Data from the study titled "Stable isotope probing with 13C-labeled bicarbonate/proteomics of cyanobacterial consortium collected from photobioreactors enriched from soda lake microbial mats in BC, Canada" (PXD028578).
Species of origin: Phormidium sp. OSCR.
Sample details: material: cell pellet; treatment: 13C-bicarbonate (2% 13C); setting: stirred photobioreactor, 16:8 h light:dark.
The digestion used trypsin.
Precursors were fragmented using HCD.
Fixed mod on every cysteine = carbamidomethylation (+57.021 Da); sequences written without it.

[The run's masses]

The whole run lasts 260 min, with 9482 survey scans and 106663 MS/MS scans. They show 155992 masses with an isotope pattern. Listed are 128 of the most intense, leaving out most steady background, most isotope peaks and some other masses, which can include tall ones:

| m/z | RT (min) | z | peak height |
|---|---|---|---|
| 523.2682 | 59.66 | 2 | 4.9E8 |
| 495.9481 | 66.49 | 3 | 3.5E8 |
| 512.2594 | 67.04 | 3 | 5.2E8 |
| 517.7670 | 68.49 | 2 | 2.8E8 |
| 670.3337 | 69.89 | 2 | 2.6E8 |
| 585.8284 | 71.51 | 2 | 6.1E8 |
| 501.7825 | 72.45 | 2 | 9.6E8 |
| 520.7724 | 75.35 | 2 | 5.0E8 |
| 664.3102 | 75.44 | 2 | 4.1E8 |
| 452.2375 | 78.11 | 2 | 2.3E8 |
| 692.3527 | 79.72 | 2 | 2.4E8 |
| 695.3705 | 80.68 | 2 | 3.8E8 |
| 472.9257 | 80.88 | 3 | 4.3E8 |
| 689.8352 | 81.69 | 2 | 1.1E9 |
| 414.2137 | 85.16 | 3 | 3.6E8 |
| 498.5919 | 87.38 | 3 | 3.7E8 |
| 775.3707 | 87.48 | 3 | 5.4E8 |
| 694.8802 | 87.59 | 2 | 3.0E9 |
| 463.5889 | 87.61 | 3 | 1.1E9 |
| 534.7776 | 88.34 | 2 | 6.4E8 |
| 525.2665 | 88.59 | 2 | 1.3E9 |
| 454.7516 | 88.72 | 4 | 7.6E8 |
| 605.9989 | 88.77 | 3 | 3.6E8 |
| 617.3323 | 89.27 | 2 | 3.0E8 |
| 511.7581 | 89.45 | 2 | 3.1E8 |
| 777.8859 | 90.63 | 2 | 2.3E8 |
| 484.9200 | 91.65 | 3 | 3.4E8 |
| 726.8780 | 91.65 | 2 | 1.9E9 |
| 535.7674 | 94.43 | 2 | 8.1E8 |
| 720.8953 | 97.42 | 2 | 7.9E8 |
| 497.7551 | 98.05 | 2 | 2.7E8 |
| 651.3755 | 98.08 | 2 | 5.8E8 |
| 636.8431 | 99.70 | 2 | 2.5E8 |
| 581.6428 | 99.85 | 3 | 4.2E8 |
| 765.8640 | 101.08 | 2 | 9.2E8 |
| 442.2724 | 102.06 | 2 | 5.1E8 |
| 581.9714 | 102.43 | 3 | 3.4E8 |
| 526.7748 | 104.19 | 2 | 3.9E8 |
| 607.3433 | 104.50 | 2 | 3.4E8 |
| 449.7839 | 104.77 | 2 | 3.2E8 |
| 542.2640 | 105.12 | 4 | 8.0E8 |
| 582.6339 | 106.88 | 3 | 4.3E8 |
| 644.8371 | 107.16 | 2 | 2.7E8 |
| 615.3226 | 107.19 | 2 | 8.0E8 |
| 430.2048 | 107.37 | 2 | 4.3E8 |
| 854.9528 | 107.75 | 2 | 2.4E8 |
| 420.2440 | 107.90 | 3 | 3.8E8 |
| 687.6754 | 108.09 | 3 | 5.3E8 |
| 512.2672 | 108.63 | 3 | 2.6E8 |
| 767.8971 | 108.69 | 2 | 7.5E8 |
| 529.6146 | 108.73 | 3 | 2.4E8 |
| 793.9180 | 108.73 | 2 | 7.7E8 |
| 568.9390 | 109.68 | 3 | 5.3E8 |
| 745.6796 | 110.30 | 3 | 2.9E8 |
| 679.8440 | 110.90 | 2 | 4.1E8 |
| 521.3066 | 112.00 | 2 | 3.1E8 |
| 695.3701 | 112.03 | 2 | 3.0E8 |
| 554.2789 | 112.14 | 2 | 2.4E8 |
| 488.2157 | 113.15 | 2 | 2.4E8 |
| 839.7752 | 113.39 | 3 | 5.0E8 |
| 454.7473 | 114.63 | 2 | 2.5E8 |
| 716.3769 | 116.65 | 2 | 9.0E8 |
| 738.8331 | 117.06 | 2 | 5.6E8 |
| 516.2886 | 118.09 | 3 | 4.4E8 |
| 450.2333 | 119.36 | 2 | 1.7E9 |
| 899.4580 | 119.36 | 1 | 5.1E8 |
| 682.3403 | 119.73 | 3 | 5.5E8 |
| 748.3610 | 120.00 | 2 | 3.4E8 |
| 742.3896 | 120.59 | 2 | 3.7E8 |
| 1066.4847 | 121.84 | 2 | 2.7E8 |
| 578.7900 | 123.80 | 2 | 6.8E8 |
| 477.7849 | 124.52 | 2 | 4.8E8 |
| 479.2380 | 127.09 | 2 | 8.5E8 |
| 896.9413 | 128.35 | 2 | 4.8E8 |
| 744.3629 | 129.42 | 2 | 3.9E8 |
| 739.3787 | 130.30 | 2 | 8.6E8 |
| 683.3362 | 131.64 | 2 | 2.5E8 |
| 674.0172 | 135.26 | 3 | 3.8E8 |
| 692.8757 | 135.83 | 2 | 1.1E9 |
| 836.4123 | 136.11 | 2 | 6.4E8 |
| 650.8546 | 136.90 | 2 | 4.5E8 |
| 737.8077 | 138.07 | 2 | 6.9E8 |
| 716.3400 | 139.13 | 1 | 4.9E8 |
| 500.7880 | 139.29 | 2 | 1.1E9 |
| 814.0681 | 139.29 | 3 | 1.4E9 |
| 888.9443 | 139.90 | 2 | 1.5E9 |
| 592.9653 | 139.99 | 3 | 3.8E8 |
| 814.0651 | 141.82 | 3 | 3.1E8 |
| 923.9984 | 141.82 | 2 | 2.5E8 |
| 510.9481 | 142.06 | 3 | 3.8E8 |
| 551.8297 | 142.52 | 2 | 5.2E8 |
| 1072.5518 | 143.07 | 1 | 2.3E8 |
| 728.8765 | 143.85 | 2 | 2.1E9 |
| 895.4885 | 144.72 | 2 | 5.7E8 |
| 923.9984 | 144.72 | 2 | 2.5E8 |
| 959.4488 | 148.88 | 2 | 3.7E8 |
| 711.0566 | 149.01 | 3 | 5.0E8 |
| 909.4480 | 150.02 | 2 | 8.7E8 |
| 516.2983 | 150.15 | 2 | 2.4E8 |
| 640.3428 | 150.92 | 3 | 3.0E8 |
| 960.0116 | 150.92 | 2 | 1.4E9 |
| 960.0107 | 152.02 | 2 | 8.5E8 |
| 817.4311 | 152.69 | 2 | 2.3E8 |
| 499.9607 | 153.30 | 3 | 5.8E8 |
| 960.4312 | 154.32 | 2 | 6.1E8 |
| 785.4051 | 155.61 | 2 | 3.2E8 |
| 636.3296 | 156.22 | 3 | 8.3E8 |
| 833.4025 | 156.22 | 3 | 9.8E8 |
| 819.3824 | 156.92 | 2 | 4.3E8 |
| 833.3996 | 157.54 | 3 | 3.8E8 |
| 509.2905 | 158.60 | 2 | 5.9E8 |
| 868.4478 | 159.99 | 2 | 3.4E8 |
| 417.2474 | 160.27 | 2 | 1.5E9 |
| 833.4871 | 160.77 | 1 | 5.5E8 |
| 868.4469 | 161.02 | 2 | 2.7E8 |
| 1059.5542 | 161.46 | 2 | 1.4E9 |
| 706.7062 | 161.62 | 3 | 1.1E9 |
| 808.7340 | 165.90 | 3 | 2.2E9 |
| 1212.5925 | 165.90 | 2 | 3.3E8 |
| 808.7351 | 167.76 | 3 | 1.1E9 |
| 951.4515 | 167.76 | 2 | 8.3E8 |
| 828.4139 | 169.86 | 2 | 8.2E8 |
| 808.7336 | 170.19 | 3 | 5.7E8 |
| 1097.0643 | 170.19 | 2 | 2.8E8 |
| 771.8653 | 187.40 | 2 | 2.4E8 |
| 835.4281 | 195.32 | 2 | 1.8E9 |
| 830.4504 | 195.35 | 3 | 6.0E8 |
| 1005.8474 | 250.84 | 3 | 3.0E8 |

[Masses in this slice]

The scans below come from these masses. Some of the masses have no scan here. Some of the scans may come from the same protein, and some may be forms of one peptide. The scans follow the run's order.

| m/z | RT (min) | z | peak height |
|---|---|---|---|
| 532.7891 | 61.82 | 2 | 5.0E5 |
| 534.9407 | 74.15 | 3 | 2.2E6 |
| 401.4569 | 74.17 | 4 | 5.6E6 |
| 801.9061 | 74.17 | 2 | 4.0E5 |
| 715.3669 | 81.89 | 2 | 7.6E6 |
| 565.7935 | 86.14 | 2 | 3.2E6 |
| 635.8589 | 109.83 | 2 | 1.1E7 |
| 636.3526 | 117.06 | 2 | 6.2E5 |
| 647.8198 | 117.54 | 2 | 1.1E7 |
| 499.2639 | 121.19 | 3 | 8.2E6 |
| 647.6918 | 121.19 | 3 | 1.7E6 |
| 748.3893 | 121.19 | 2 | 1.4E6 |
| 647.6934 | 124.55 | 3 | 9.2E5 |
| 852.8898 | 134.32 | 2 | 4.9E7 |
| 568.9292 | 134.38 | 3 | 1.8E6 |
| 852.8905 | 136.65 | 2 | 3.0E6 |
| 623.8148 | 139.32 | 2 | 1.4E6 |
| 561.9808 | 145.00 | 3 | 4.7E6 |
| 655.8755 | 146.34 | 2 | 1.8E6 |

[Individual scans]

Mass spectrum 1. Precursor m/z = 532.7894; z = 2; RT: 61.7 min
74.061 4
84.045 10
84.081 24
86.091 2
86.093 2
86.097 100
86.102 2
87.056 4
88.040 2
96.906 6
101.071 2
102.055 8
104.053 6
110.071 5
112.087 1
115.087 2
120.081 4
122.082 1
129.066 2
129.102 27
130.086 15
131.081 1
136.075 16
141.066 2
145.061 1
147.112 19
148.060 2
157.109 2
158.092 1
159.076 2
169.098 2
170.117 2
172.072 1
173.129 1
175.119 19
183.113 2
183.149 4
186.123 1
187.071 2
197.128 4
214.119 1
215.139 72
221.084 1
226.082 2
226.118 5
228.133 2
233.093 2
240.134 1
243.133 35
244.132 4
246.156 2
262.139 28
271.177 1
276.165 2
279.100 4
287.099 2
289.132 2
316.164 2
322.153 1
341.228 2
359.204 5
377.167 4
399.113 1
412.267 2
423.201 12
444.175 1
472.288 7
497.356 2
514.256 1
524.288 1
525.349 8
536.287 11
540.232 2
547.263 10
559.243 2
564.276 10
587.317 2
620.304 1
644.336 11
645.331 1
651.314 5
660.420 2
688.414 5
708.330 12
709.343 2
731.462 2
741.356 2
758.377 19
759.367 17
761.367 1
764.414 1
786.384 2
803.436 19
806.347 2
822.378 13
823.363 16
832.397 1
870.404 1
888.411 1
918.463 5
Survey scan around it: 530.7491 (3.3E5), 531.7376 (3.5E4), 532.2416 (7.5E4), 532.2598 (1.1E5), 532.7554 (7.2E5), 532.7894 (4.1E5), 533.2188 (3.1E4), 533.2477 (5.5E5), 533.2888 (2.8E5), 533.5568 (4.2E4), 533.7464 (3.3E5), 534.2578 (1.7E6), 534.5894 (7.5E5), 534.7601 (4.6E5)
Proposed peptide: RAIALYDDK (99%)
Ion assignments:
m/z 84.081: K-NH3 immonium
m/z 86.097: L/I immonium
m/z 88.040: D immonium
m/z 112.087: R-NH3 immonium
m/z 129.102: y1-H2O
m/z 130.086: y1-NH3
m/z 136.075: Y immonium
m/z 147.112: y1
m/z 244.132: y2-H2O
m/z 262.139: y2
m/z 341.228: b3
m/z 377.167: y3
m/z 412.267: b4
m/z 497.356: a5
m/z 525.349: b5
m/z 540.232: y4
m/z 660.420: a6
m/z 688.414: b6
m/z 803.436: b7
m/z 918.463: b8

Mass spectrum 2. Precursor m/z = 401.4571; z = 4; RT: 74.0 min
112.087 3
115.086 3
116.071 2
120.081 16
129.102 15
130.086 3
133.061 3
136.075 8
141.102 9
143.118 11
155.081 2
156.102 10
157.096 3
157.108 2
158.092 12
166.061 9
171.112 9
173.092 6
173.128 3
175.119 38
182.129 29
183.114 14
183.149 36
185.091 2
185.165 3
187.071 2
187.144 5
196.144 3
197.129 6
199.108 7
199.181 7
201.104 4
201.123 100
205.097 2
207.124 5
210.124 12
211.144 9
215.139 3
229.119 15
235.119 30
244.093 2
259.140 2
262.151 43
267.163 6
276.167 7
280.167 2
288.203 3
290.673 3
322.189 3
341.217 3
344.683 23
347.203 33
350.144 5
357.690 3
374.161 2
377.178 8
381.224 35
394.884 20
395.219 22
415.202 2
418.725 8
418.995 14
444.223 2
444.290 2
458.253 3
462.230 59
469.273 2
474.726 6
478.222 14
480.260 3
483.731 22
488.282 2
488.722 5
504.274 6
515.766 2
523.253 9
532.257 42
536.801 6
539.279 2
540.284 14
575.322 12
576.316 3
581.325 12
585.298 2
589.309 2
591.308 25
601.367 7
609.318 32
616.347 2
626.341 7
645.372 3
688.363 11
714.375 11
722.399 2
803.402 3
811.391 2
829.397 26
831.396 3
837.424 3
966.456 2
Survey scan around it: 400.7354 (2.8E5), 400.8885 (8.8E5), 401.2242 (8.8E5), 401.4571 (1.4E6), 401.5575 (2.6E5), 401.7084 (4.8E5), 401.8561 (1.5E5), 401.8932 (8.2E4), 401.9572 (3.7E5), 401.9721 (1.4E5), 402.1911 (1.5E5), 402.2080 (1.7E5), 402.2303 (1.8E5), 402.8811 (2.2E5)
Proposed peptide: DITPIPHN[Deamidated]GCRPPK (85%)
Ion assignments:
m/z 112.087: R-NH3 immonium
m/z 129.102: y1-H2O
m/z 130.086: y1-NH3
m/z 171.112: y3 2+
m/z 201.123: a2
m/z 229.119: b2
m/z 341.217: y3
m/z 350.144: int. PHN[Deamidated]
m/z 357.690: y6 2+
m/z 374.161: int. GCR
m/z 415.202: y7 2+
m/z 483.731: y8 2+
m/z 532.257: y9 2+
m/z 714.375: y6
m/z 829.397: y7
m/z 966.456: y8

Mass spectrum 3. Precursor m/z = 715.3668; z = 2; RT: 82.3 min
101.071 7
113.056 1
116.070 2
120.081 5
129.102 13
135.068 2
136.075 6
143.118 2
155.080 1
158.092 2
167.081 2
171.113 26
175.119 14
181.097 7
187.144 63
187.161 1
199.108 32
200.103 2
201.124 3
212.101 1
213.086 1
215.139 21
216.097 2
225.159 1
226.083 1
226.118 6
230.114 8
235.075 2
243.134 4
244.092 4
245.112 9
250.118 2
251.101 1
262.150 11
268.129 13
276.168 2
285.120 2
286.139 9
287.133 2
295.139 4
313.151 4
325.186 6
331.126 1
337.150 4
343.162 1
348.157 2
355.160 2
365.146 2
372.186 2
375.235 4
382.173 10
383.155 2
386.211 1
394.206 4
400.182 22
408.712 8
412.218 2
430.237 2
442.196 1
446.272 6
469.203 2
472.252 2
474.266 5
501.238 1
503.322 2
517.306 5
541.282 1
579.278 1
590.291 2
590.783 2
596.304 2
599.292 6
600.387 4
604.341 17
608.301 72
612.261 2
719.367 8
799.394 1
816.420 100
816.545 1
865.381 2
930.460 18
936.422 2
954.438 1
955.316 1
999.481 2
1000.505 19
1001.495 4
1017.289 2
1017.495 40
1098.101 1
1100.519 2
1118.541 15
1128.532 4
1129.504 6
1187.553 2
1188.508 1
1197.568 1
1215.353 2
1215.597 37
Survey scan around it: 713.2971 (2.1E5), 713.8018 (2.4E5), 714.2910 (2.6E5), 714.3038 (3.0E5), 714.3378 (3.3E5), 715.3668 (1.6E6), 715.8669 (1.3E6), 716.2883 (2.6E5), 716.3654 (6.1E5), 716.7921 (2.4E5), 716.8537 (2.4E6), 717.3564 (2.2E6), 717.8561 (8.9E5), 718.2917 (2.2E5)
Proposed peptide: TLPTSNPDSAAISR (99%)
Ion assignments:
m/z 158.092: y1-NH3
m/z 171.113: int. PT-CO
m/z 175.119: y1
m/z 181.097: int. PT-H2O
m/z 187.144: a2
m/z 199.108: int. PT
m/z 201.124: int. IS
m/z 212.101: int. NP
m/z 213.086: int. PD
m/z 215.139: b2
m/z 230.114: int. SAA
m/z 262.150: y2
m/z 268.129: int. PTS-H2O
m/z 286.139: int. PTS
m/z 375.235: y3
m/z 400.182: int. PTSN
m/z 408.712: y8 2+
m/z 442.196: int. PDSAA
m/z 446.272: y4
m/z 517.306: y5
m/z 596.304: b6-H2O
m/z 599.292: y12-H2O 2+
m/z 604.341: y6
m/z 608.301: y12 2+
m/z 612.261: int. PTSNPD
m/z 719.367: y7
m/z 799.394: y8-NH3
m/z 816.420: y8
m/z 930.460: y9
m/z 999.481: y10-H2O
m/z 1017.495: y10
m/z 1118.541: y11
m/z 1215.597: y12

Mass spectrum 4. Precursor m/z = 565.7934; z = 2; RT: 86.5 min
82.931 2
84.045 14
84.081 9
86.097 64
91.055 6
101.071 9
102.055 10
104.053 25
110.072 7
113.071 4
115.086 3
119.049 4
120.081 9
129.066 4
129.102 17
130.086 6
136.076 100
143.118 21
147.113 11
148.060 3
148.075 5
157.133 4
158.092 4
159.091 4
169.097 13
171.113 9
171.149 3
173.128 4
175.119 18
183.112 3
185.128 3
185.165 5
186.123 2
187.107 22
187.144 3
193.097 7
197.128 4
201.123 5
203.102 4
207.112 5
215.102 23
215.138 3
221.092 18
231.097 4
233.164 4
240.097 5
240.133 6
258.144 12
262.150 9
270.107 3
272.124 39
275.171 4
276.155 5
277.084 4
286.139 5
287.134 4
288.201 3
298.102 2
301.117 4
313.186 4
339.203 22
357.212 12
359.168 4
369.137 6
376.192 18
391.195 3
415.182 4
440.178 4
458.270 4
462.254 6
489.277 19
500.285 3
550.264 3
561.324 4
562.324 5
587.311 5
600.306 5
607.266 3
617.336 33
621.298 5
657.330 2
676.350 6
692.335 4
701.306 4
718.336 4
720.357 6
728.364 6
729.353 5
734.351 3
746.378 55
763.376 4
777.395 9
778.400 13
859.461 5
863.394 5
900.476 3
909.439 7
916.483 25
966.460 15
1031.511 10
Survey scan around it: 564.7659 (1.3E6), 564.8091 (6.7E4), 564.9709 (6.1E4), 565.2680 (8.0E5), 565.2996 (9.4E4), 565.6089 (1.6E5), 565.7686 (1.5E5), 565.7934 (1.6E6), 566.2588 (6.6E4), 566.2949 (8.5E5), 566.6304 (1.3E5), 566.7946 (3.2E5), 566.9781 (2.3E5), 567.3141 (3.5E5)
Proposed peptide: VDGLEQLNSR (99%)
Ion assignments:
m/z 84.045: E-H2O immonium
m/z 86.097: L/I immonium
m/z 101.071: Q immonium
m/z 102.055: E immonium
m/z 158.092: y1-NH3
m/z 175.119: y1
m/z 187.107: a2
m/z 215.102: b2
m/z 262.150: y2
m/z 272.124: b3
m/z 286.139: int. DGL
m/z 359.168: y3-NH3
m/z 376.192: y3
m/z 415.182: int. DGLE
m/z 489.277: y4
m/z 600.306: y5-NH3
m/z 617.336: y5
m/z 728.364: y6-H2O
m/z 729.353: y6-NH3
m/z 746.378: y6
m/z 859.461: y7
m/z 916.483: y8
m/z 1031.511: y9

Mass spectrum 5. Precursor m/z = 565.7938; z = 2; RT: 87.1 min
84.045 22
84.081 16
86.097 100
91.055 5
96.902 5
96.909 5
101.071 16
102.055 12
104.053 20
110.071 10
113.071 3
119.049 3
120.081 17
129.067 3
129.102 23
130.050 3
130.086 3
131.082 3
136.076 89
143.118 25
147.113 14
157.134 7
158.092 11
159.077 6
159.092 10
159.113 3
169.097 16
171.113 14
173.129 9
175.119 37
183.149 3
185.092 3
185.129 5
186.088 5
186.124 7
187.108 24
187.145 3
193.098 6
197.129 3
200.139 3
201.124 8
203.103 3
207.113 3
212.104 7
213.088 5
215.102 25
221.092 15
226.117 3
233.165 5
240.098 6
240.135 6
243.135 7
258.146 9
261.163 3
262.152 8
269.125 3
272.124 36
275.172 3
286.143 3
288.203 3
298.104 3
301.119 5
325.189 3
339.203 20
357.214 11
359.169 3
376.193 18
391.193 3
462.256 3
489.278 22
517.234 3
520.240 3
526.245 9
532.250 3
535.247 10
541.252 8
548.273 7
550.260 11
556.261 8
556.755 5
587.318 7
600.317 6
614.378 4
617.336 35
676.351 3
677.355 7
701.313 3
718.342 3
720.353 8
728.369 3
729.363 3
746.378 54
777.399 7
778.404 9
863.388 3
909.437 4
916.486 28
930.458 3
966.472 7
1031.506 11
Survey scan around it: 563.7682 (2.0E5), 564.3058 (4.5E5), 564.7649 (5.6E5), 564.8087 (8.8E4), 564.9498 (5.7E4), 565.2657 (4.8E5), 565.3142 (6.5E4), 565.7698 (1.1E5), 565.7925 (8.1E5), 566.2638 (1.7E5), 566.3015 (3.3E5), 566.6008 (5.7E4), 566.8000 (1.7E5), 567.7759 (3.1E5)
Same precursor as scan 4. The peaks in common include that scan's y1, y2, y3, y4, y5, y6, y8 and y9.
Proposed peptide: VDGLEQLNSR (99%)
Ion assignments:
m/z 84.045: E-H2O immonium
m/z 86.097: L/I immonium
m/z 101.071: Q immonium
m/z 102.055: E immonium
m/z 158.092: y1-NH3
m/z 175.119: y1
m/z 187.108: a2
m/z 215.102: b2
m/z 262.152: y2
m/z 272.124: b3
m/z 359.169: y3-NH3
m/z 376.193: y3
m/z 489.278: y4
m/z 617.336: y5
m/z 728.369: y6-H2O
m/z 746.378: y6
m/z 916.486: y8
m/z 1031.506: y9

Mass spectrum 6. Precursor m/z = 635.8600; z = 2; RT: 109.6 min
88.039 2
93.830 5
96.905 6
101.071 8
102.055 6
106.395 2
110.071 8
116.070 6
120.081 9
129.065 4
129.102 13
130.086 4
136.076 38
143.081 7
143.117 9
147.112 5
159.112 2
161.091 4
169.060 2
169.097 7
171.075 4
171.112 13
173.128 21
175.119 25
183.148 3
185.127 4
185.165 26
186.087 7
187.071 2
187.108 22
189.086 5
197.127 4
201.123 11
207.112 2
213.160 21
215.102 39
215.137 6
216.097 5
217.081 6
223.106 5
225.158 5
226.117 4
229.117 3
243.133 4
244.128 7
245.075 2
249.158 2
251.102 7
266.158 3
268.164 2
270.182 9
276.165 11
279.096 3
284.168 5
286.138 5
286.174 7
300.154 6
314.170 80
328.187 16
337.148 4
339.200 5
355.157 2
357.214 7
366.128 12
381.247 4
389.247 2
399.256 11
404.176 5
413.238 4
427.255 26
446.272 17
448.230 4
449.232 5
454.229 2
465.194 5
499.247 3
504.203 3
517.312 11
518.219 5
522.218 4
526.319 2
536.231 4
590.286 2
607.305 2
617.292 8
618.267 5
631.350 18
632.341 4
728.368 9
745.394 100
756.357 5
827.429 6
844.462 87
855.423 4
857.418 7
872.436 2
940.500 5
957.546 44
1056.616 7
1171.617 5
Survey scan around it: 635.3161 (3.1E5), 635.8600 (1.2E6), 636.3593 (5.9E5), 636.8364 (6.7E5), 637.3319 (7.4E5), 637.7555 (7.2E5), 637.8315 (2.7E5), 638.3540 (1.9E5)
Proposed peptide: VDVLVNNAGITR (99%)
Ion assignments:
m/z 88.039: D immonium
m/z 101.071: int. AG-CO
m/z 129.065: int. AG
m/z 143.117: int. GI-CO
m/z 171.112: int. GI
m/z 175.119: y1
m/z 185.165: int. VL-CO
m/z 186.087: int. NA
m/z 187.108: a2
m/z 197.127: int. IT-H2O
m/z 213.160: int. VL
m/z 215.102: b2
m/z 215.137: int. IT
m/z 276.165: y2
m/z 286.174: a3
m/z 314.170: b3
m/z 328.187: int. DVL
m/z 389.247: y3
m/z 399.256: a4
m/z 427.255: b4
m/z 446.272: y4
m/z 517.312: y5
m/z 526.319: b5
m/z 631.350: y6
m/z 728.368: y7-NH3
m/z 745.394: y7
m/z 827.429: y8-NH3
m/z 844.462: y8
m/z 957.546: y9
m/z 1056.616: y10

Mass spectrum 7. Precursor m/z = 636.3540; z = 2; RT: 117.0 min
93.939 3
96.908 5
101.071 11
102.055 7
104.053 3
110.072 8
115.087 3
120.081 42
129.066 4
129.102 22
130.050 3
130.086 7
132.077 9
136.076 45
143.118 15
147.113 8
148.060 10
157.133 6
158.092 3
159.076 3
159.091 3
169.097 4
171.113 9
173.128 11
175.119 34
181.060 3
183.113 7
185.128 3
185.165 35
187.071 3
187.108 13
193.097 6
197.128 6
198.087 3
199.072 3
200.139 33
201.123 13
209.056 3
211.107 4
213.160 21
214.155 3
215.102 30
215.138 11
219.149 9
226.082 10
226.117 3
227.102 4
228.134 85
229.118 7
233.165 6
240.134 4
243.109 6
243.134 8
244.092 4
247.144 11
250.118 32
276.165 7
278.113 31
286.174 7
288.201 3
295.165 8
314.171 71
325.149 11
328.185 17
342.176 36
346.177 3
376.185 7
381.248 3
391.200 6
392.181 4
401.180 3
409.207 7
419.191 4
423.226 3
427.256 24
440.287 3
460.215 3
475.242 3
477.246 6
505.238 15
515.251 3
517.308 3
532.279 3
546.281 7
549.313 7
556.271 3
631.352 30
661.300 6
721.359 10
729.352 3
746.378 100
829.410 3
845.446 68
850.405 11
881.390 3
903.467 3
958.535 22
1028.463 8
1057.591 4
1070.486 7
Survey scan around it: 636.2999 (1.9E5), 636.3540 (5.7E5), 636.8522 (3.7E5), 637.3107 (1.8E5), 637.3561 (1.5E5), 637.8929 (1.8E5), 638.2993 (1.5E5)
Compared with scan 6, this peptide measures about 0.99 Da heavier. Shared peaks include scan 6's b2, b3, b4, y1, y2, y5 and y6. Shifted by that mass: scan 6's y7 to 746.378, y8 to 845.446, y9 to 958.535, y10 to 1057.591.
Proposed peptide: VDVLVN[Deamidated]NAGITR (98%)
Ion assignments:
m/z 158.092: y1-NH3
m/z 175.119: y1
m/z 187.108: a2
m/z 215.102: b2
m/z 243.109: int. NAG
m/z 276.165: y2
m/z 286.174: a3
m/z 314.171: b3
m/z 328.185: int. DVL
m/z 423.226: y8 2+
m/z 427.256: b4
m/z 517.308: y5
m/z 631.352: y6
m/z 729.352: y7-NH3
m/z 746.378: y7
m/z 845.446: y8
m/z 958.535: y9
m/z 1057.591: y10

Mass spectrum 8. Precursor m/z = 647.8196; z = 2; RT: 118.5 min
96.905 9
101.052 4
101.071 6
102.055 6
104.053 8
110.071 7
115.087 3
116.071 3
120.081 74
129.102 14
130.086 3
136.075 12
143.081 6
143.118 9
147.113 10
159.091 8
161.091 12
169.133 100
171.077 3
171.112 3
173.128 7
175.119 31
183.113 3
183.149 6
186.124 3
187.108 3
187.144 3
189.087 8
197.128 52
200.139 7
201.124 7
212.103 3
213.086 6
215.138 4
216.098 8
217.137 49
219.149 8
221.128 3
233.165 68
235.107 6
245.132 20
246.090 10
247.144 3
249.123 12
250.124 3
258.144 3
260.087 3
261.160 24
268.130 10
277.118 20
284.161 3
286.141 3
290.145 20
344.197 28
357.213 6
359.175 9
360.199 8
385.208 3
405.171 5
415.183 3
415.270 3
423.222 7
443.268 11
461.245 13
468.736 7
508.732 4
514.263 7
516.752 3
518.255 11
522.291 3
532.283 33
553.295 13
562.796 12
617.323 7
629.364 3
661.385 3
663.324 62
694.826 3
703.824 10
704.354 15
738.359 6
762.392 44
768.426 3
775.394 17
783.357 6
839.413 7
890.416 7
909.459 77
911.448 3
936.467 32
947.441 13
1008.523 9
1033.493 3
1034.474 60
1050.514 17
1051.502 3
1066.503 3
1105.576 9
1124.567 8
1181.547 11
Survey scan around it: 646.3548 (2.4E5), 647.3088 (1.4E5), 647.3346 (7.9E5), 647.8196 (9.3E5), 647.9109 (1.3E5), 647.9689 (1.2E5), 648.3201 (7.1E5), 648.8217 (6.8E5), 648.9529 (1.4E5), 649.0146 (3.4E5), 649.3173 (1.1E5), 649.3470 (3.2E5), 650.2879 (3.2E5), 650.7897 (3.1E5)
Proposed peptide: IMNPTTDVFEK (99%)
Ion assignments:
m/z 102.055: E immonium
m/z 104.053: M immonium
m/z 120.081: F immonium
m/z 129.102: y1-H2O
m/z 130.086: y1-NH3
m/z 147.113: y1
m/z 217.137: a2
m/z 245.132: b2
m/z 258.144: y2-H2O
m/z 359.175: b3
m/z 415.183: int. PTTD
m/z 423.222: y3
m/z 468.736: y8 2+
m/z 516.752: y9-H2O 2+
m/z 522.291: y4
m/z 738.359: y6
m/z 839.413: y7
m/z 936.467: y8
m/z 1033.493: y9-NH3
m/z 1050.514: y9
m/z 1181.547: y10

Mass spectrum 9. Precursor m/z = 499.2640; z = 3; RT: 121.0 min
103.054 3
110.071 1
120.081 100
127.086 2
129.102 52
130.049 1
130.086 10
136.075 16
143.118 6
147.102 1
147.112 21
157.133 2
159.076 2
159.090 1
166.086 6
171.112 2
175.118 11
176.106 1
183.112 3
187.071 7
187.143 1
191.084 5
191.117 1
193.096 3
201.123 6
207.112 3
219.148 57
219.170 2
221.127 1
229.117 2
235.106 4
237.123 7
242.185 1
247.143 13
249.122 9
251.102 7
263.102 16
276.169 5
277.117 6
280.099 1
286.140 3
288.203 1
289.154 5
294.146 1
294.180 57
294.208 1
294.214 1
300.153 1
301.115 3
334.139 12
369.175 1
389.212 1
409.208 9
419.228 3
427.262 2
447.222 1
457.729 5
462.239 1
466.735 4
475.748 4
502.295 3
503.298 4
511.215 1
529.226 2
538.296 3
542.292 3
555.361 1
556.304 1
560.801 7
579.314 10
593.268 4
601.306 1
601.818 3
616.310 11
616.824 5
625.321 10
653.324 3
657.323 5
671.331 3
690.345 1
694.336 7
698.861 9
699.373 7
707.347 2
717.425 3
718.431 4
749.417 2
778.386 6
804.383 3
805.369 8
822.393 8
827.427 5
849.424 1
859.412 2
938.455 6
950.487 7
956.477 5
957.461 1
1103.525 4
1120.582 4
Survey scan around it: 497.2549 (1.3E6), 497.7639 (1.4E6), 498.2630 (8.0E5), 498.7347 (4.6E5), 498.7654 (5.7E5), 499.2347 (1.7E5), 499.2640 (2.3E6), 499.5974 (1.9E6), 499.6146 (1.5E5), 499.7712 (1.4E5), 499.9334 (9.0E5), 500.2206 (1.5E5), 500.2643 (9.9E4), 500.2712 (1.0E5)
Proposed peptide: VFEGLKQDGIDFK (99%)
Ion assignments:
m/z 120.081: F immonium
m/z 129.102: y1-H2O
m/z 130.086: y1-NH3
m/z 143.118: int. GL-CO
m/z 147.112: y1
m/z 159.076: int. EG-CO
m/z 171.112: int. GL
m/z 187.071: int. EG
m/z 201.123: int. ID-CO
m/z 219.148: a2
m/z 229.117: int. ID
m/z 235.106: int. DF-CO
m/z 242.185: int. LK
m/z 247.143: b2
m/z 249.122: int. FE-CO
m/z 263.102: int. DF
m/z 276.169: y2-H2O
m/z 277.117: int. FE
m/z 286.140: int. DGI
m/z 294.180: y2
m/z 300.153: int. EGL
m/z 301.115: int. QDG
m/z 334.139: int. FEG
m/z 409.208: y3
m/z 427.262: int. GLKQ
m/z 447.222: int. FEGL
m/z 475.748: y8 2+
m/z 560.801: y10 2+
m/z 579.314: y5
m/z 616.310: y11-H2O 2+
m/z 625.321: y11 2+
m/z 690.345: y12-NH3 2+
m/z 694.336: y6
m/z 698.861: y12 2+
m/z 804.383: y7-H2O
m/z 805.369: y7-NH3
m/z 822.393: y7
m/z 950.487: y8
m/z 956.477: b9-H2O
m/z 957.461: b9-NH3
m/z 1120.582: y10

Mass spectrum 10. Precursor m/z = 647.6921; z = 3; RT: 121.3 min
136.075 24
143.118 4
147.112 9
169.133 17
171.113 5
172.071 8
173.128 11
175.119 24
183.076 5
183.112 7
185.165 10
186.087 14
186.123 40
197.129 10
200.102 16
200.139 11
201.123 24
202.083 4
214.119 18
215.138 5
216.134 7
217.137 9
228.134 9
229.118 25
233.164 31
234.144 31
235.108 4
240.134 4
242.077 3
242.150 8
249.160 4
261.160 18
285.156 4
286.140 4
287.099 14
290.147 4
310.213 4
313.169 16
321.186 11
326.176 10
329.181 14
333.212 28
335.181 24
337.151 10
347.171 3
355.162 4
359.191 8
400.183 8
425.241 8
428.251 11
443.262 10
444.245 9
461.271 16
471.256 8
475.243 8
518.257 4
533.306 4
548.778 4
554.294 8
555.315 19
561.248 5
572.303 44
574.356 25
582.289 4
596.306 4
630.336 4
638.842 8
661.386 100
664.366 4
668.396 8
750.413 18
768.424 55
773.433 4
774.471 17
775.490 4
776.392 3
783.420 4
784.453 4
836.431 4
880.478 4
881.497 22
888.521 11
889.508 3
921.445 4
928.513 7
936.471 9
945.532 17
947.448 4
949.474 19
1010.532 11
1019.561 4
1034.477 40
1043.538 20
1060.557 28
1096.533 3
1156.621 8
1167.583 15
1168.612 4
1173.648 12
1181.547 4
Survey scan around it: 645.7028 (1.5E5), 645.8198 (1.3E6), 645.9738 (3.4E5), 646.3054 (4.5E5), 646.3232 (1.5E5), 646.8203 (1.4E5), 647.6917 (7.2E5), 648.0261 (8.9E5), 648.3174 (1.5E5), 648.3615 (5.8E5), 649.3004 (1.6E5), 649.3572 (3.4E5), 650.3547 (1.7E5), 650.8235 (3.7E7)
Proposed peptide: NVKETPVLDGNISLQVSK (99%)
Ion assignments:
m/z 147.112: y1
m/z 169.133: int. PV-CO
m/z 172.071: int. GN
m/z 173.128: int. IS-CO
m/z 183.112: int. IS-H2O
m/z 186.123: a2
m/z 197.129: int. PV
m/z 200.139: int. NI-CO
m/z 201.123: int. IS
m/z 214.119: b2
m/z 216.134: y2-H2O
m/z 228.134: int. NI
m/z 229.118: int. LD
m/z 234.144: y2
m/z 242.150: int. LQ
m/z 285.156: int. GNI
m/z 286.140: int. LDG
m/z 287.099: int. DGN
m/z 310.213: int. PVL
m/z 326.176: b6-H2O 2+
m/z 329.181: int. SLQ
m/z 333.212: y3
m/z 335.181: b6 2+
m/z 359.191: int. KET
m/z 400.183: int. LDGN
m/z 425.241: int. PVLD
m/z 428.251: int. NISL
m/z 443.262: y4-H2O
m/z 444.245: y4-NH3
m/z 461.271: y4
m/z 471.256: b4
m/z 554.294: b5-H2O
m/z 572.303: b5
m/z 574.356: y5
m/z 596.306: int. PVLDGN
m/z 661.386: y6
m/z 750.413: b7-H2O
m/z 768.424: b7
m/z 774.471: y7
m/z 888.521: y8
m/z 928.513: y9-NH3
m/z 945.532: y9
m/z 1043.538: y10-NH3
m/z 1060.557: y10
m/z 1156.621: y11-NH3
m/z 1173.648: y11

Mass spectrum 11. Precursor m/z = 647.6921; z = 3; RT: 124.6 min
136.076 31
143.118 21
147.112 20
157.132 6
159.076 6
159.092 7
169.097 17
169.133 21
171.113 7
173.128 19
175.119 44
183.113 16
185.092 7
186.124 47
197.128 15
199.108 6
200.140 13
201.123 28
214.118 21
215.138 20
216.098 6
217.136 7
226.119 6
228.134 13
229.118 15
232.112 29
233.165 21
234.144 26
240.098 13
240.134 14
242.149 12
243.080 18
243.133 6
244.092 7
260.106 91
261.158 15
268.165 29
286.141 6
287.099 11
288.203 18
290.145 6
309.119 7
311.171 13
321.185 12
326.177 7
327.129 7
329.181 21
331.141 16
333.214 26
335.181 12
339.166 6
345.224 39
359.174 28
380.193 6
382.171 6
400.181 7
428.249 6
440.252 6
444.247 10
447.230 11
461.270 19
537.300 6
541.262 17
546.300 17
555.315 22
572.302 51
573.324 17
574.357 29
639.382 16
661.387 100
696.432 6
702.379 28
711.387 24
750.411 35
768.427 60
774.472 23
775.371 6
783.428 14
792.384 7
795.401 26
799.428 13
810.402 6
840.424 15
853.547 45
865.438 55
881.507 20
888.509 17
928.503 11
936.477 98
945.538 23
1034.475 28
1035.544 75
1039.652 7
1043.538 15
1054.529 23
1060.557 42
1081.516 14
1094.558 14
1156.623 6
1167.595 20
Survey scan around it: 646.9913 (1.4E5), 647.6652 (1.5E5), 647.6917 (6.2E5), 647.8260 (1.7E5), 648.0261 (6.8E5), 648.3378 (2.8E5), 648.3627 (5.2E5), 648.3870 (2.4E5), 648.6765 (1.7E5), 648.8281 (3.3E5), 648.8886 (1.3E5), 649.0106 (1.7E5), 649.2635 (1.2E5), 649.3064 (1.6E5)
Same precursor as scan 10, but 3 min later. Shared peaks include scan 10's y3, y4, y5, y6, y7, y8, y9 and y10.
Proposed peptide: NVKETPVLDGNISLQVSK (99%)
Ion assignments:
m/z 147.112: y1
m/z 186.124: a2
m/z 214.118: b2
m/z 234.144: y2
m/z 286.141: int. LDG
m/z 287.099: int. DGN
m/z 311.171: int. SLQ-H2O
m/z 326.177: b6-H2O 2+
m/z 329.181: int. SLQ
m/z 333.214: y3
m/z 335.181: b6 2+
m/z 400.181: int. LDGN
m/z 428.249: int. NISL
m/z 444.247: y4-NH3
m/z 461.270: y4
m/z 572.302: b5
m/z 574.357: y5
m/z 661.387: y6
m/z 750.411: b7-H2O
m/z 768.427: b7
m/z 774.472: y7
m/z 881.507: b8
m/z 888.509: y8
m/z 928.503: y9-NH3
m/z 945.538: y9
m/z 1035.544: b10-H2O
m/z 1043.538: y10-NH3
m/z 1060.557: y10
m/z 1156.623: y11-NH3
m/z 1167.595: b11

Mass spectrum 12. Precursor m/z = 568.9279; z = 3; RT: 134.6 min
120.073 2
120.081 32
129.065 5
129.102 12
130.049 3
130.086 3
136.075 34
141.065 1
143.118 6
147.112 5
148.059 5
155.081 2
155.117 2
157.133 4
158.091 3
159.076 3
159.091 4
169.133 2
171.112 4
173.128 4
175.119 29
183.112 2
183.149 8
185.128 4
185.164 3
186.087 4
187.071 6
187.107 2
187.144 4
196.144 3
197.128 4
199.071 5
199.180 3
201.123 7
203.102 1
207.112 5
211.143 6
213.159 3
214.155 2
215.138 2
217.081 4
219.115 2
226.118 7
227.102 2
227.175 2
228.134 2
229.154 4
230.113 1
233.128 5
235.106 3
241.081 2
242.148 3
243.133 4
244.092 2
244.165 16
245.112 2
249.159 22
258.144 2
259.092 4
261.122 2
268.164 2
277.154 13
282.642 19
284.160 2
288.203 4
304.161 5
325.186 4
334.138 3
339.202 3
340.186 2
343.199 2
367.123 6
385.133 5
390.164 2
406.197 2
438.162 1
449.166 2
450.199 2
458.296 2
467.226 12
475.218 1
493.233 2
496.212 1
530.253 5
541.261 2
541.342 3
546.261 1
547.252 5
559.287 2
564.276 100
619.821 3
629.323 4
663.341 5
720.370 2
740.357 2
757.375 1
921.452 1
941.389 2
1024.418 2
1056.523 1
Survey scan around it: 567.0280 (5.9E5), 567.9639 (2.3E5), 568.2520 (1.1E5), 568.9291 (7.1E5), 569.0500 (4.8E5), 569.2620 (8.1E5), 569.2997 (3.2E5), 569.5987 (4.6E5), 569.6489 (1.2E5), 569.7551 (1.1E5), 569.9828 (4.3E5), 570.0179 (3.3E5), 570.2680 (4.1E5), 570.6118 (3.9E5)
Proposed peptide: YLESFGEDTVPYER (99%)
Ion assignments:
m/z 120.081: F immonium
m/z 136.075: Y immonium
m/z 158.091: y1-NH3
m/z 159.076: int. GE-CO
m/z 169.133: int. VP-CO
m/z 173.128: int. TV-CO
m/z 175.119: y1
m/z 183.112: int. TV-H2O
m/z 187.071: int. GE
m/z 197.128: int. VP
m/z 199.071: int. ES-H2O
m/z 201.123: int. TV
m/z 207.112: int. SF-CO
m/z 215.138: int. LE-CO
m/z 217.081: int. ES
m/z 233.128: int. PY-CO
m/z 235.106: int. SF
m/z 243.133: int. LE
m/z 249.159: a2
m/z 261.122: int. PY
m/z 277.154: b2
m/z 282.642: y4 2+
m/z 304.161: y2
m/z 334.138: int. FGE
m/z 390.164: int. PYE
m/z 406.197: b3
m/z 449.166: int. FGED
m/z 450.199: y3-NH3
m/z 467.226: y3
m/z 475.218: b4-H2O
m/z 493.233: b4
m/z 546.261: y4-H2O
m/z 547.252: y4-NH3
m/z 564.276: y4
m/z 663.341: y5
m/z 941.389: b8
m/z 1024.418: b9-H2O

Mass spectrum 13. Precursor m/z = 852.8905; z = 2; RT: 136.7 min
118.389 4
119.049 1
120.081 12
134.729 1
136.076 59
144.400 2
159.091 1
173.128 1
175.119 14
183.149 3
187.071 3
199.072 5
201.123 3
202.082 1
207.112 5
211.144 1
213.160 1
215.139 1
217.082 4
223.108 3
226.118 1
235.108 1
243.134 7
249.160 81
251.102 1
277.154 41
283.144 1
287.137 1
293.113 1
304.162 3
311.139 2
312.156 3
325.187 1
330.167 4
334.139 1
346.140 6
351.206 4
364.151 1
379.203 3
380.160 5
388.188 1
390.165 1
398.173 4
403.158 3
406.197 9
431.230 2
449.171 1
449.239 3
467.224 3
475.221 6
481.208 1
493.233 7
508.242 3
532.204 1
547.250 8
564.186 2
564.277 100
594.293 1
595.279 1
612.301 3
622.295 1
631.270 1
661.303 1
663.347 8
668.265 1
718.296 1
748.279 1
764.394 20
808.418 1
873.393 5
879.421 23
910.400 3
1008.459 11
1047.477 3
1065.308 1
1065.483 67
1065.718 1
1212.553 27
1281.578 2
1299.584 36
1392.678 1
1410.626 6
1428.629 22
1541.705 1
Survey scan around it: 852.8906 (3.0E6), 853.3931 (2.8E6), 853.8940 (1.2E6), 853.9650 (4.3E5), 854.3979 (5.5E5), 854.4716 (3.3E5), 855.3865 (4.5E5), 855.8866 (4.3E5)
The same neutral mass as scan 12, at another charge, but 2 min later. Shared peaks include scan 12's b2, b3, b4, y1, y2, y3, y4 and y5.
Proposed peptide: YLESFGEDTVPYER (99%)
Ion assignments:
m/z 120.081: F immonium
m/z 136.076: Y immonium
m/z 173.128: int. TV-CO
m/z 175.119: y1
m/z 187.071: int. GE
m/z 199.072: int. ES-H2O
m/z 201.123: int. TV
m/z 207.112: int. SF-CO
m/z 215.139: int. LE-CO
m/z 217.082: int. ES
m/z 235.108: int. SF
m/z 243.134: int. LE
m/z 249.160: a2
m/z 277.154: b2
m/z 287.137: y2-NH3
m/z 293.113: int. YE
m/z 304.162: y2
m/z 312.156: int. LES-H2O
m/z 330.167: int. LES
m/z 334.139: int. FGE
m/z 346.140: int. ESF-H2O
m/z 364.151: int. ESF
m/z 388.188: b3-H2O
m/z 390.165: int. PYE
m/z 406.197: b3
m/z 467.224: y3
m/z 475.221: b4-H2O
m/z 493.233: b4
m/z 547.250: y4-NH3
m/z 564.277: y4
m/z 663.347: y5
m/z 764.394: y6
m/z 879.421: y7
m/z 1008.459: y8
m/z 1047.477: y9-H2O
m/z 1065.483: y9
m/z 1212.553: y10
m/z 1281.578: y11-H2O
m/z 1299.584: y11
m/z 1410.626: y12-H2O
m/z 1428.629: y12
m/z 1541.705: y13

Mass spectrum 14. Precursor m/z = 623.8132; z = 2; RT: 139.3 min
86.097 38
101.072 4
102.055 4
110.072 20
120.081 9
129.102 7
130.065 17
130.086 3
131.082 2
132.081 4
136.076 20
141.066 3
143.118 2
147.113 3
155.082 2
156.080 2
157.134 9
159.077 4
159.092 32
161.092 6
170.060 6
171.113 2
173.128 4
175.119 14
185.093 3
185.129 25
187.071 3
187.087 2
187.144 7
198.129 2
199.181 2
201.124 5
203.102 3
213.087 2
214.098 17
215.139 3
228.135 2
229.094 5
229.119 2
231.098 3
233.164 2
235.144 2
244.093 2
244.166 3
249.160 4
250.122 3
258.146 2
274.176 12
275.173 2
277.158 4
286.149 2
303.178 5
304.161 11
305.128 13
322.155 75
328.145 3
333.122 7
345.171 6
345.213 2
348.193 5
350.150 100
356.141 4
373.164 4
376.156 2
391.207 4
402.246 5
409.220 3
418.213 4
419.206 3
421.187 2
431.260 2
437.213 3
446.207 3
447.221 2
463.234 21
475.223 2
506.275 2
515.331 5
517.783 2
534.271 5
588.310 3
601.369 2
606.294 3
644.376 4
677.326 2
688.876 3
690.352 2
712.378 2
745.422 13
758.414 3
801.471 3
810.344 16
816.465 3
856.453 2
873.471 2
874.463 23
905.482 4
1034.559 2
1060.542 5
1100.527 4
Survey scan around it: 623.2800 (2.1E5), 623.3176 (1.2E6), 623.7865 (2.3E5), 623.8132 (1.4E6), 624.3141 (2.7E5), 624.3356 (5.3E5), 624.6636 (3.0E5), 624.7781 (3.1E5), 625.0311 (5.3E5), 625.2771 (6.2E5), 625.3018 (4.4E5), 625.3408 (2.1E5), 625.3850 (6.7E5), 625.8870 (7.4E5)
Proposed peptide: WWETELVQR (99%)
Ion assignments:
m/z 86.097: L/I immonium
m/z 101.072: Q immonium
m/z 102.055: E immonium
m/z 159.092: W immonium
m/z 175.119: y1
m/z 286.149: y2-NH3
m/z 303.178: y2
m/z 345.171: a2
m/z 373.164: b2
m/z 402.246: y3
m/z 515.331: y4
m/z 644.376: y5
m/z 745.422: y6
m/z 856.453: y7-H2O
m/z 874.463: y7
m/z 1060.542: y8

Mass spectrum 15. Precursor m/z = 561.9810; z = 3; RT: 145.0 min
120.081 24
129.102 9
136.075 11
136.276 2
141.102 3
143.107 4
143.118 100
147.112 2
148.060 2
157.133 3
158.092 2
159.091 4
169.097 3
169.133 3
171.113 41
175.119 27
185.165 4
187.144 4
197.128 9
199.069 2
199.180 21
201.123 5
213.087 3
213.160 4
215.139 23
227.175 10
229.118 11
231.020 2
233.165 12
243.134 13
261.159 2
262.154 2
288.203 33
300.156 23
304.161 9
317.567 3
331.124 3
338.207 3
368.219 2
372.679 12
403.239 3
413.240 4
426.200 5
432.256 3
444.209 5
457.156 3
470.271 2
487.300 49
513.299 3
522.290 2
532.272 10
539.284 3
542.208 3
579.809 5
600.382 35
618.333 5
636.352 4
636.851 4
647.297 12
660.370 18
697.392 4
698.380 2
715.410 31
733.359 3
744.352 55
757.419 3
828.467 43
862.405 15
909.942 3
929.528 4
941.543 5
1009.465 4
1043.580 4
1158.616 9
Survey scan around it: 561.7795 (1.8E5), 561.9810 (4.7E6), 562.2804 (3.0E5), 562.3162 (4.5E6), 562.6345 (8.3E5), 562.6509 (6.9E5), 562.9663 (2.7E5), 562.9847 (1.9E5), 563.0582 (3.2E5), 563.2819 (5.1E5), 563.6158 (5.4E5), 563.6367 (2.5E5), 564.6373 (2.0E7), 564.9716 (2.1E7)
Proposed peptide: GLEILDNTIDIPSKR (99%)
Ion assignments:
m/z 143.118: a2
m/z 158.092: y1-NH3
m/z 171.113: b2
m/z 175.119: y1
m/z 187.144: int. TI-CO
m/z 197.128: int. TI-H2O
m/z 199.180: int. IL-CO
m/z 201.123: int. LD-CO
m/z 215.139: int. TI
m/z 227.175: int. IL
m/z 229.118: int. LD
m/z 243.134: int. LE
m/z 300.156: b3
m/z 331.124: int. DNT
m/z 413.240: b4
m/z 444.209: int. LDNT
m/z 470.271: y4-NH3
m/z 487.300: y4
m/z 522.290: y9 2+
m/z 579.809: y10 2+
m/z 600.382: y5
m/z 636.352: y11 2+
m/z 636.851: y11 2+ M+1
m/z 697.392: y6-H2O
m/z 698.380: y6-NH3
m/z 715.410: y6
m/z 757.419: y13 2+
m/z 1043.580: y9
m/z 1158.616: y10

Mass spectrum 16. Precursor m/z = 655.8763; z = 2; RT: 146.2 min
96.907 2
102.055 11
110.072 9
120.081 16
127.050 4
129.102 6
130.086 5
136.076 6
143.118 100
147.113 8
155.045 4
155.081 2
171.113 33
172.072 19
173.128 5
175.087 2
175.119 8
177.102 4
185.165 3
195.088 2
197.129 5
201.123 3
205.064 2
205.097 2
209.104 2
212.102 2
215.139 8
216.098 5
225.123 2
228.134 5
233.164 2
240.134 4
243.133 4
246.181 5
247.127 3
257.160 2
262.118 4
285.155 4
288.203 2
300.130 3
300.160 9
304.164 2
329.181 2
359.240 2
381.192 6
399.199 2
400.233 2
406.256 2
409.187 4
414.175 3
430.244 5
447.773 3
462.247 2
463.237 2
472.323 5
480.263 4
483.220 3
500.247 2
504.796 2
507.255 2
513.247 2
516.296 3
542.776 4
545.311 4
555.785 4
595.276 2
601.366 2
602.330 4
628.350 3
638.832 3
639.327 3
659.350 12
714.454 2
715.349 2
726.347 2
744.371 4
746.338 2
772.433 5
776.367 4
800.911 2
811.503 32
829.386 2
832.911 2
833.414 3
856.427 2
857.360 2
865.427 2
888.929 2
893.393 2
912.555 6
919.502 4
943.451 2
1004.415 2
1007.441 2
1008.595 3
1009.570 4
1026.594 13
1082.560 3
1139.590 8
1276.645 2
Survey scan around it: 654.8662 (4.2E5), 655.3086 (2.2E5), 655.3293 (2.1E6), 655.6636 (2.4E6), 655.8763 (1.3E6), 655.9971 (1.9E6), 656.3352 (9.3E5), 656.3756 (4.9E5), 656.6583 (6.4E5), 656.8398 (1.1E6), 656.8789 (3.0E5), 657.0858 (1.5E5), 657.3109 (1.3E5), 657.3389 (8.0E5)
Proposed peptide: GNINTPLELAIR (99%)
Ion assignments:
m/z 102.055: E immonium
m/z 155.045: b2-NH3
m/z 172.072: b2
m/z 175.119: y1
m/z 257.160: a3
m/z 285.155: b3
m/z 288.203: y2
m/z 329.181: int. INT
m/z 359.240: y3
m/z 381.192: b4-H2O
m/z 399.199: b4
m/z 406.256: y7 2+
m/z 447.773: y8-H2O 2+
m/z 472.323: y4
m/z 483.220: b5-NH3
m/z 500.247: b5
m/z 504.796: y9-H2O 2+
m/z 601.366: y5
m/z 714.454: y6
m/z 811.503: y7
m/z 912.555: y8
m/z 1009.570: y9-NH3
m/z 1026.594: y9

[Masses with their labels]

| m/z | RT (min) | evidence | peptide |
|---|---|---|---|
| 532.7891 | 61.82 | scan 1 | RAIALYDDK |
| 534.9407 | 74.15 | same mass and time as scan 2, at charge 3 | DITPIPHN[Deamidated]GCRPPK |
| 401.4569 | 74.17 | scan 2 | DITPIPHN[Deamidated]GCRPPK |
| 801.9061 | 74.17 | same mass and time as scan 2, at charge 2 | DITPIPHN[Deamidated]GCRPPK |
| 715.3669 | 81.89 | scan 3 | TLPTSNPDSAAISR |
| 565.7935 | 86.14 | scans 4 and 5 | VDGLEQLNSR |
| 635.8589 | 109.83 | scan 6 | VDVLVNNAGITR |
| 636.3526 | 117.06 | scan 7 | VDVLVN[Deamidated]NAGITR |
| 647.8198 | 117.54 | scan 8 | IMNPTTDVFEK |
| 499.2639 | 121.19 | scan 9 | VFEGLKQDGIDFK |
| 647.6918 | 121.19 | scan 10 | NVKETPVLDGNISLQVSK |
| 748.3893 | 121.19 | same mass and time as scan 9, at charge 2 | VFEGLKQDGIDFK |
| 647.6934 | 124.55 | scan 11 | NVKETPVLDGNISLQVSK |
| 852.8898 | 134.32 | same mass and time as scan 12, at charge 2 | YLESFGEDTVPYER |
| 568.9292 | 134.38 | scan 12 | YLESFGEDTVPYER |
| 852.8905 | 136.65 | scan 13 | YLESFGEDTVPYER |
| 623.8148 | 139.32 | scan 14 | WWETELVQR |
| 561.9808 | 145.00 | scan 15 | GLEILDNTIDIPSKR |
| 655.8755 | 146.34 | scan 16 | GNINTPLELAIR |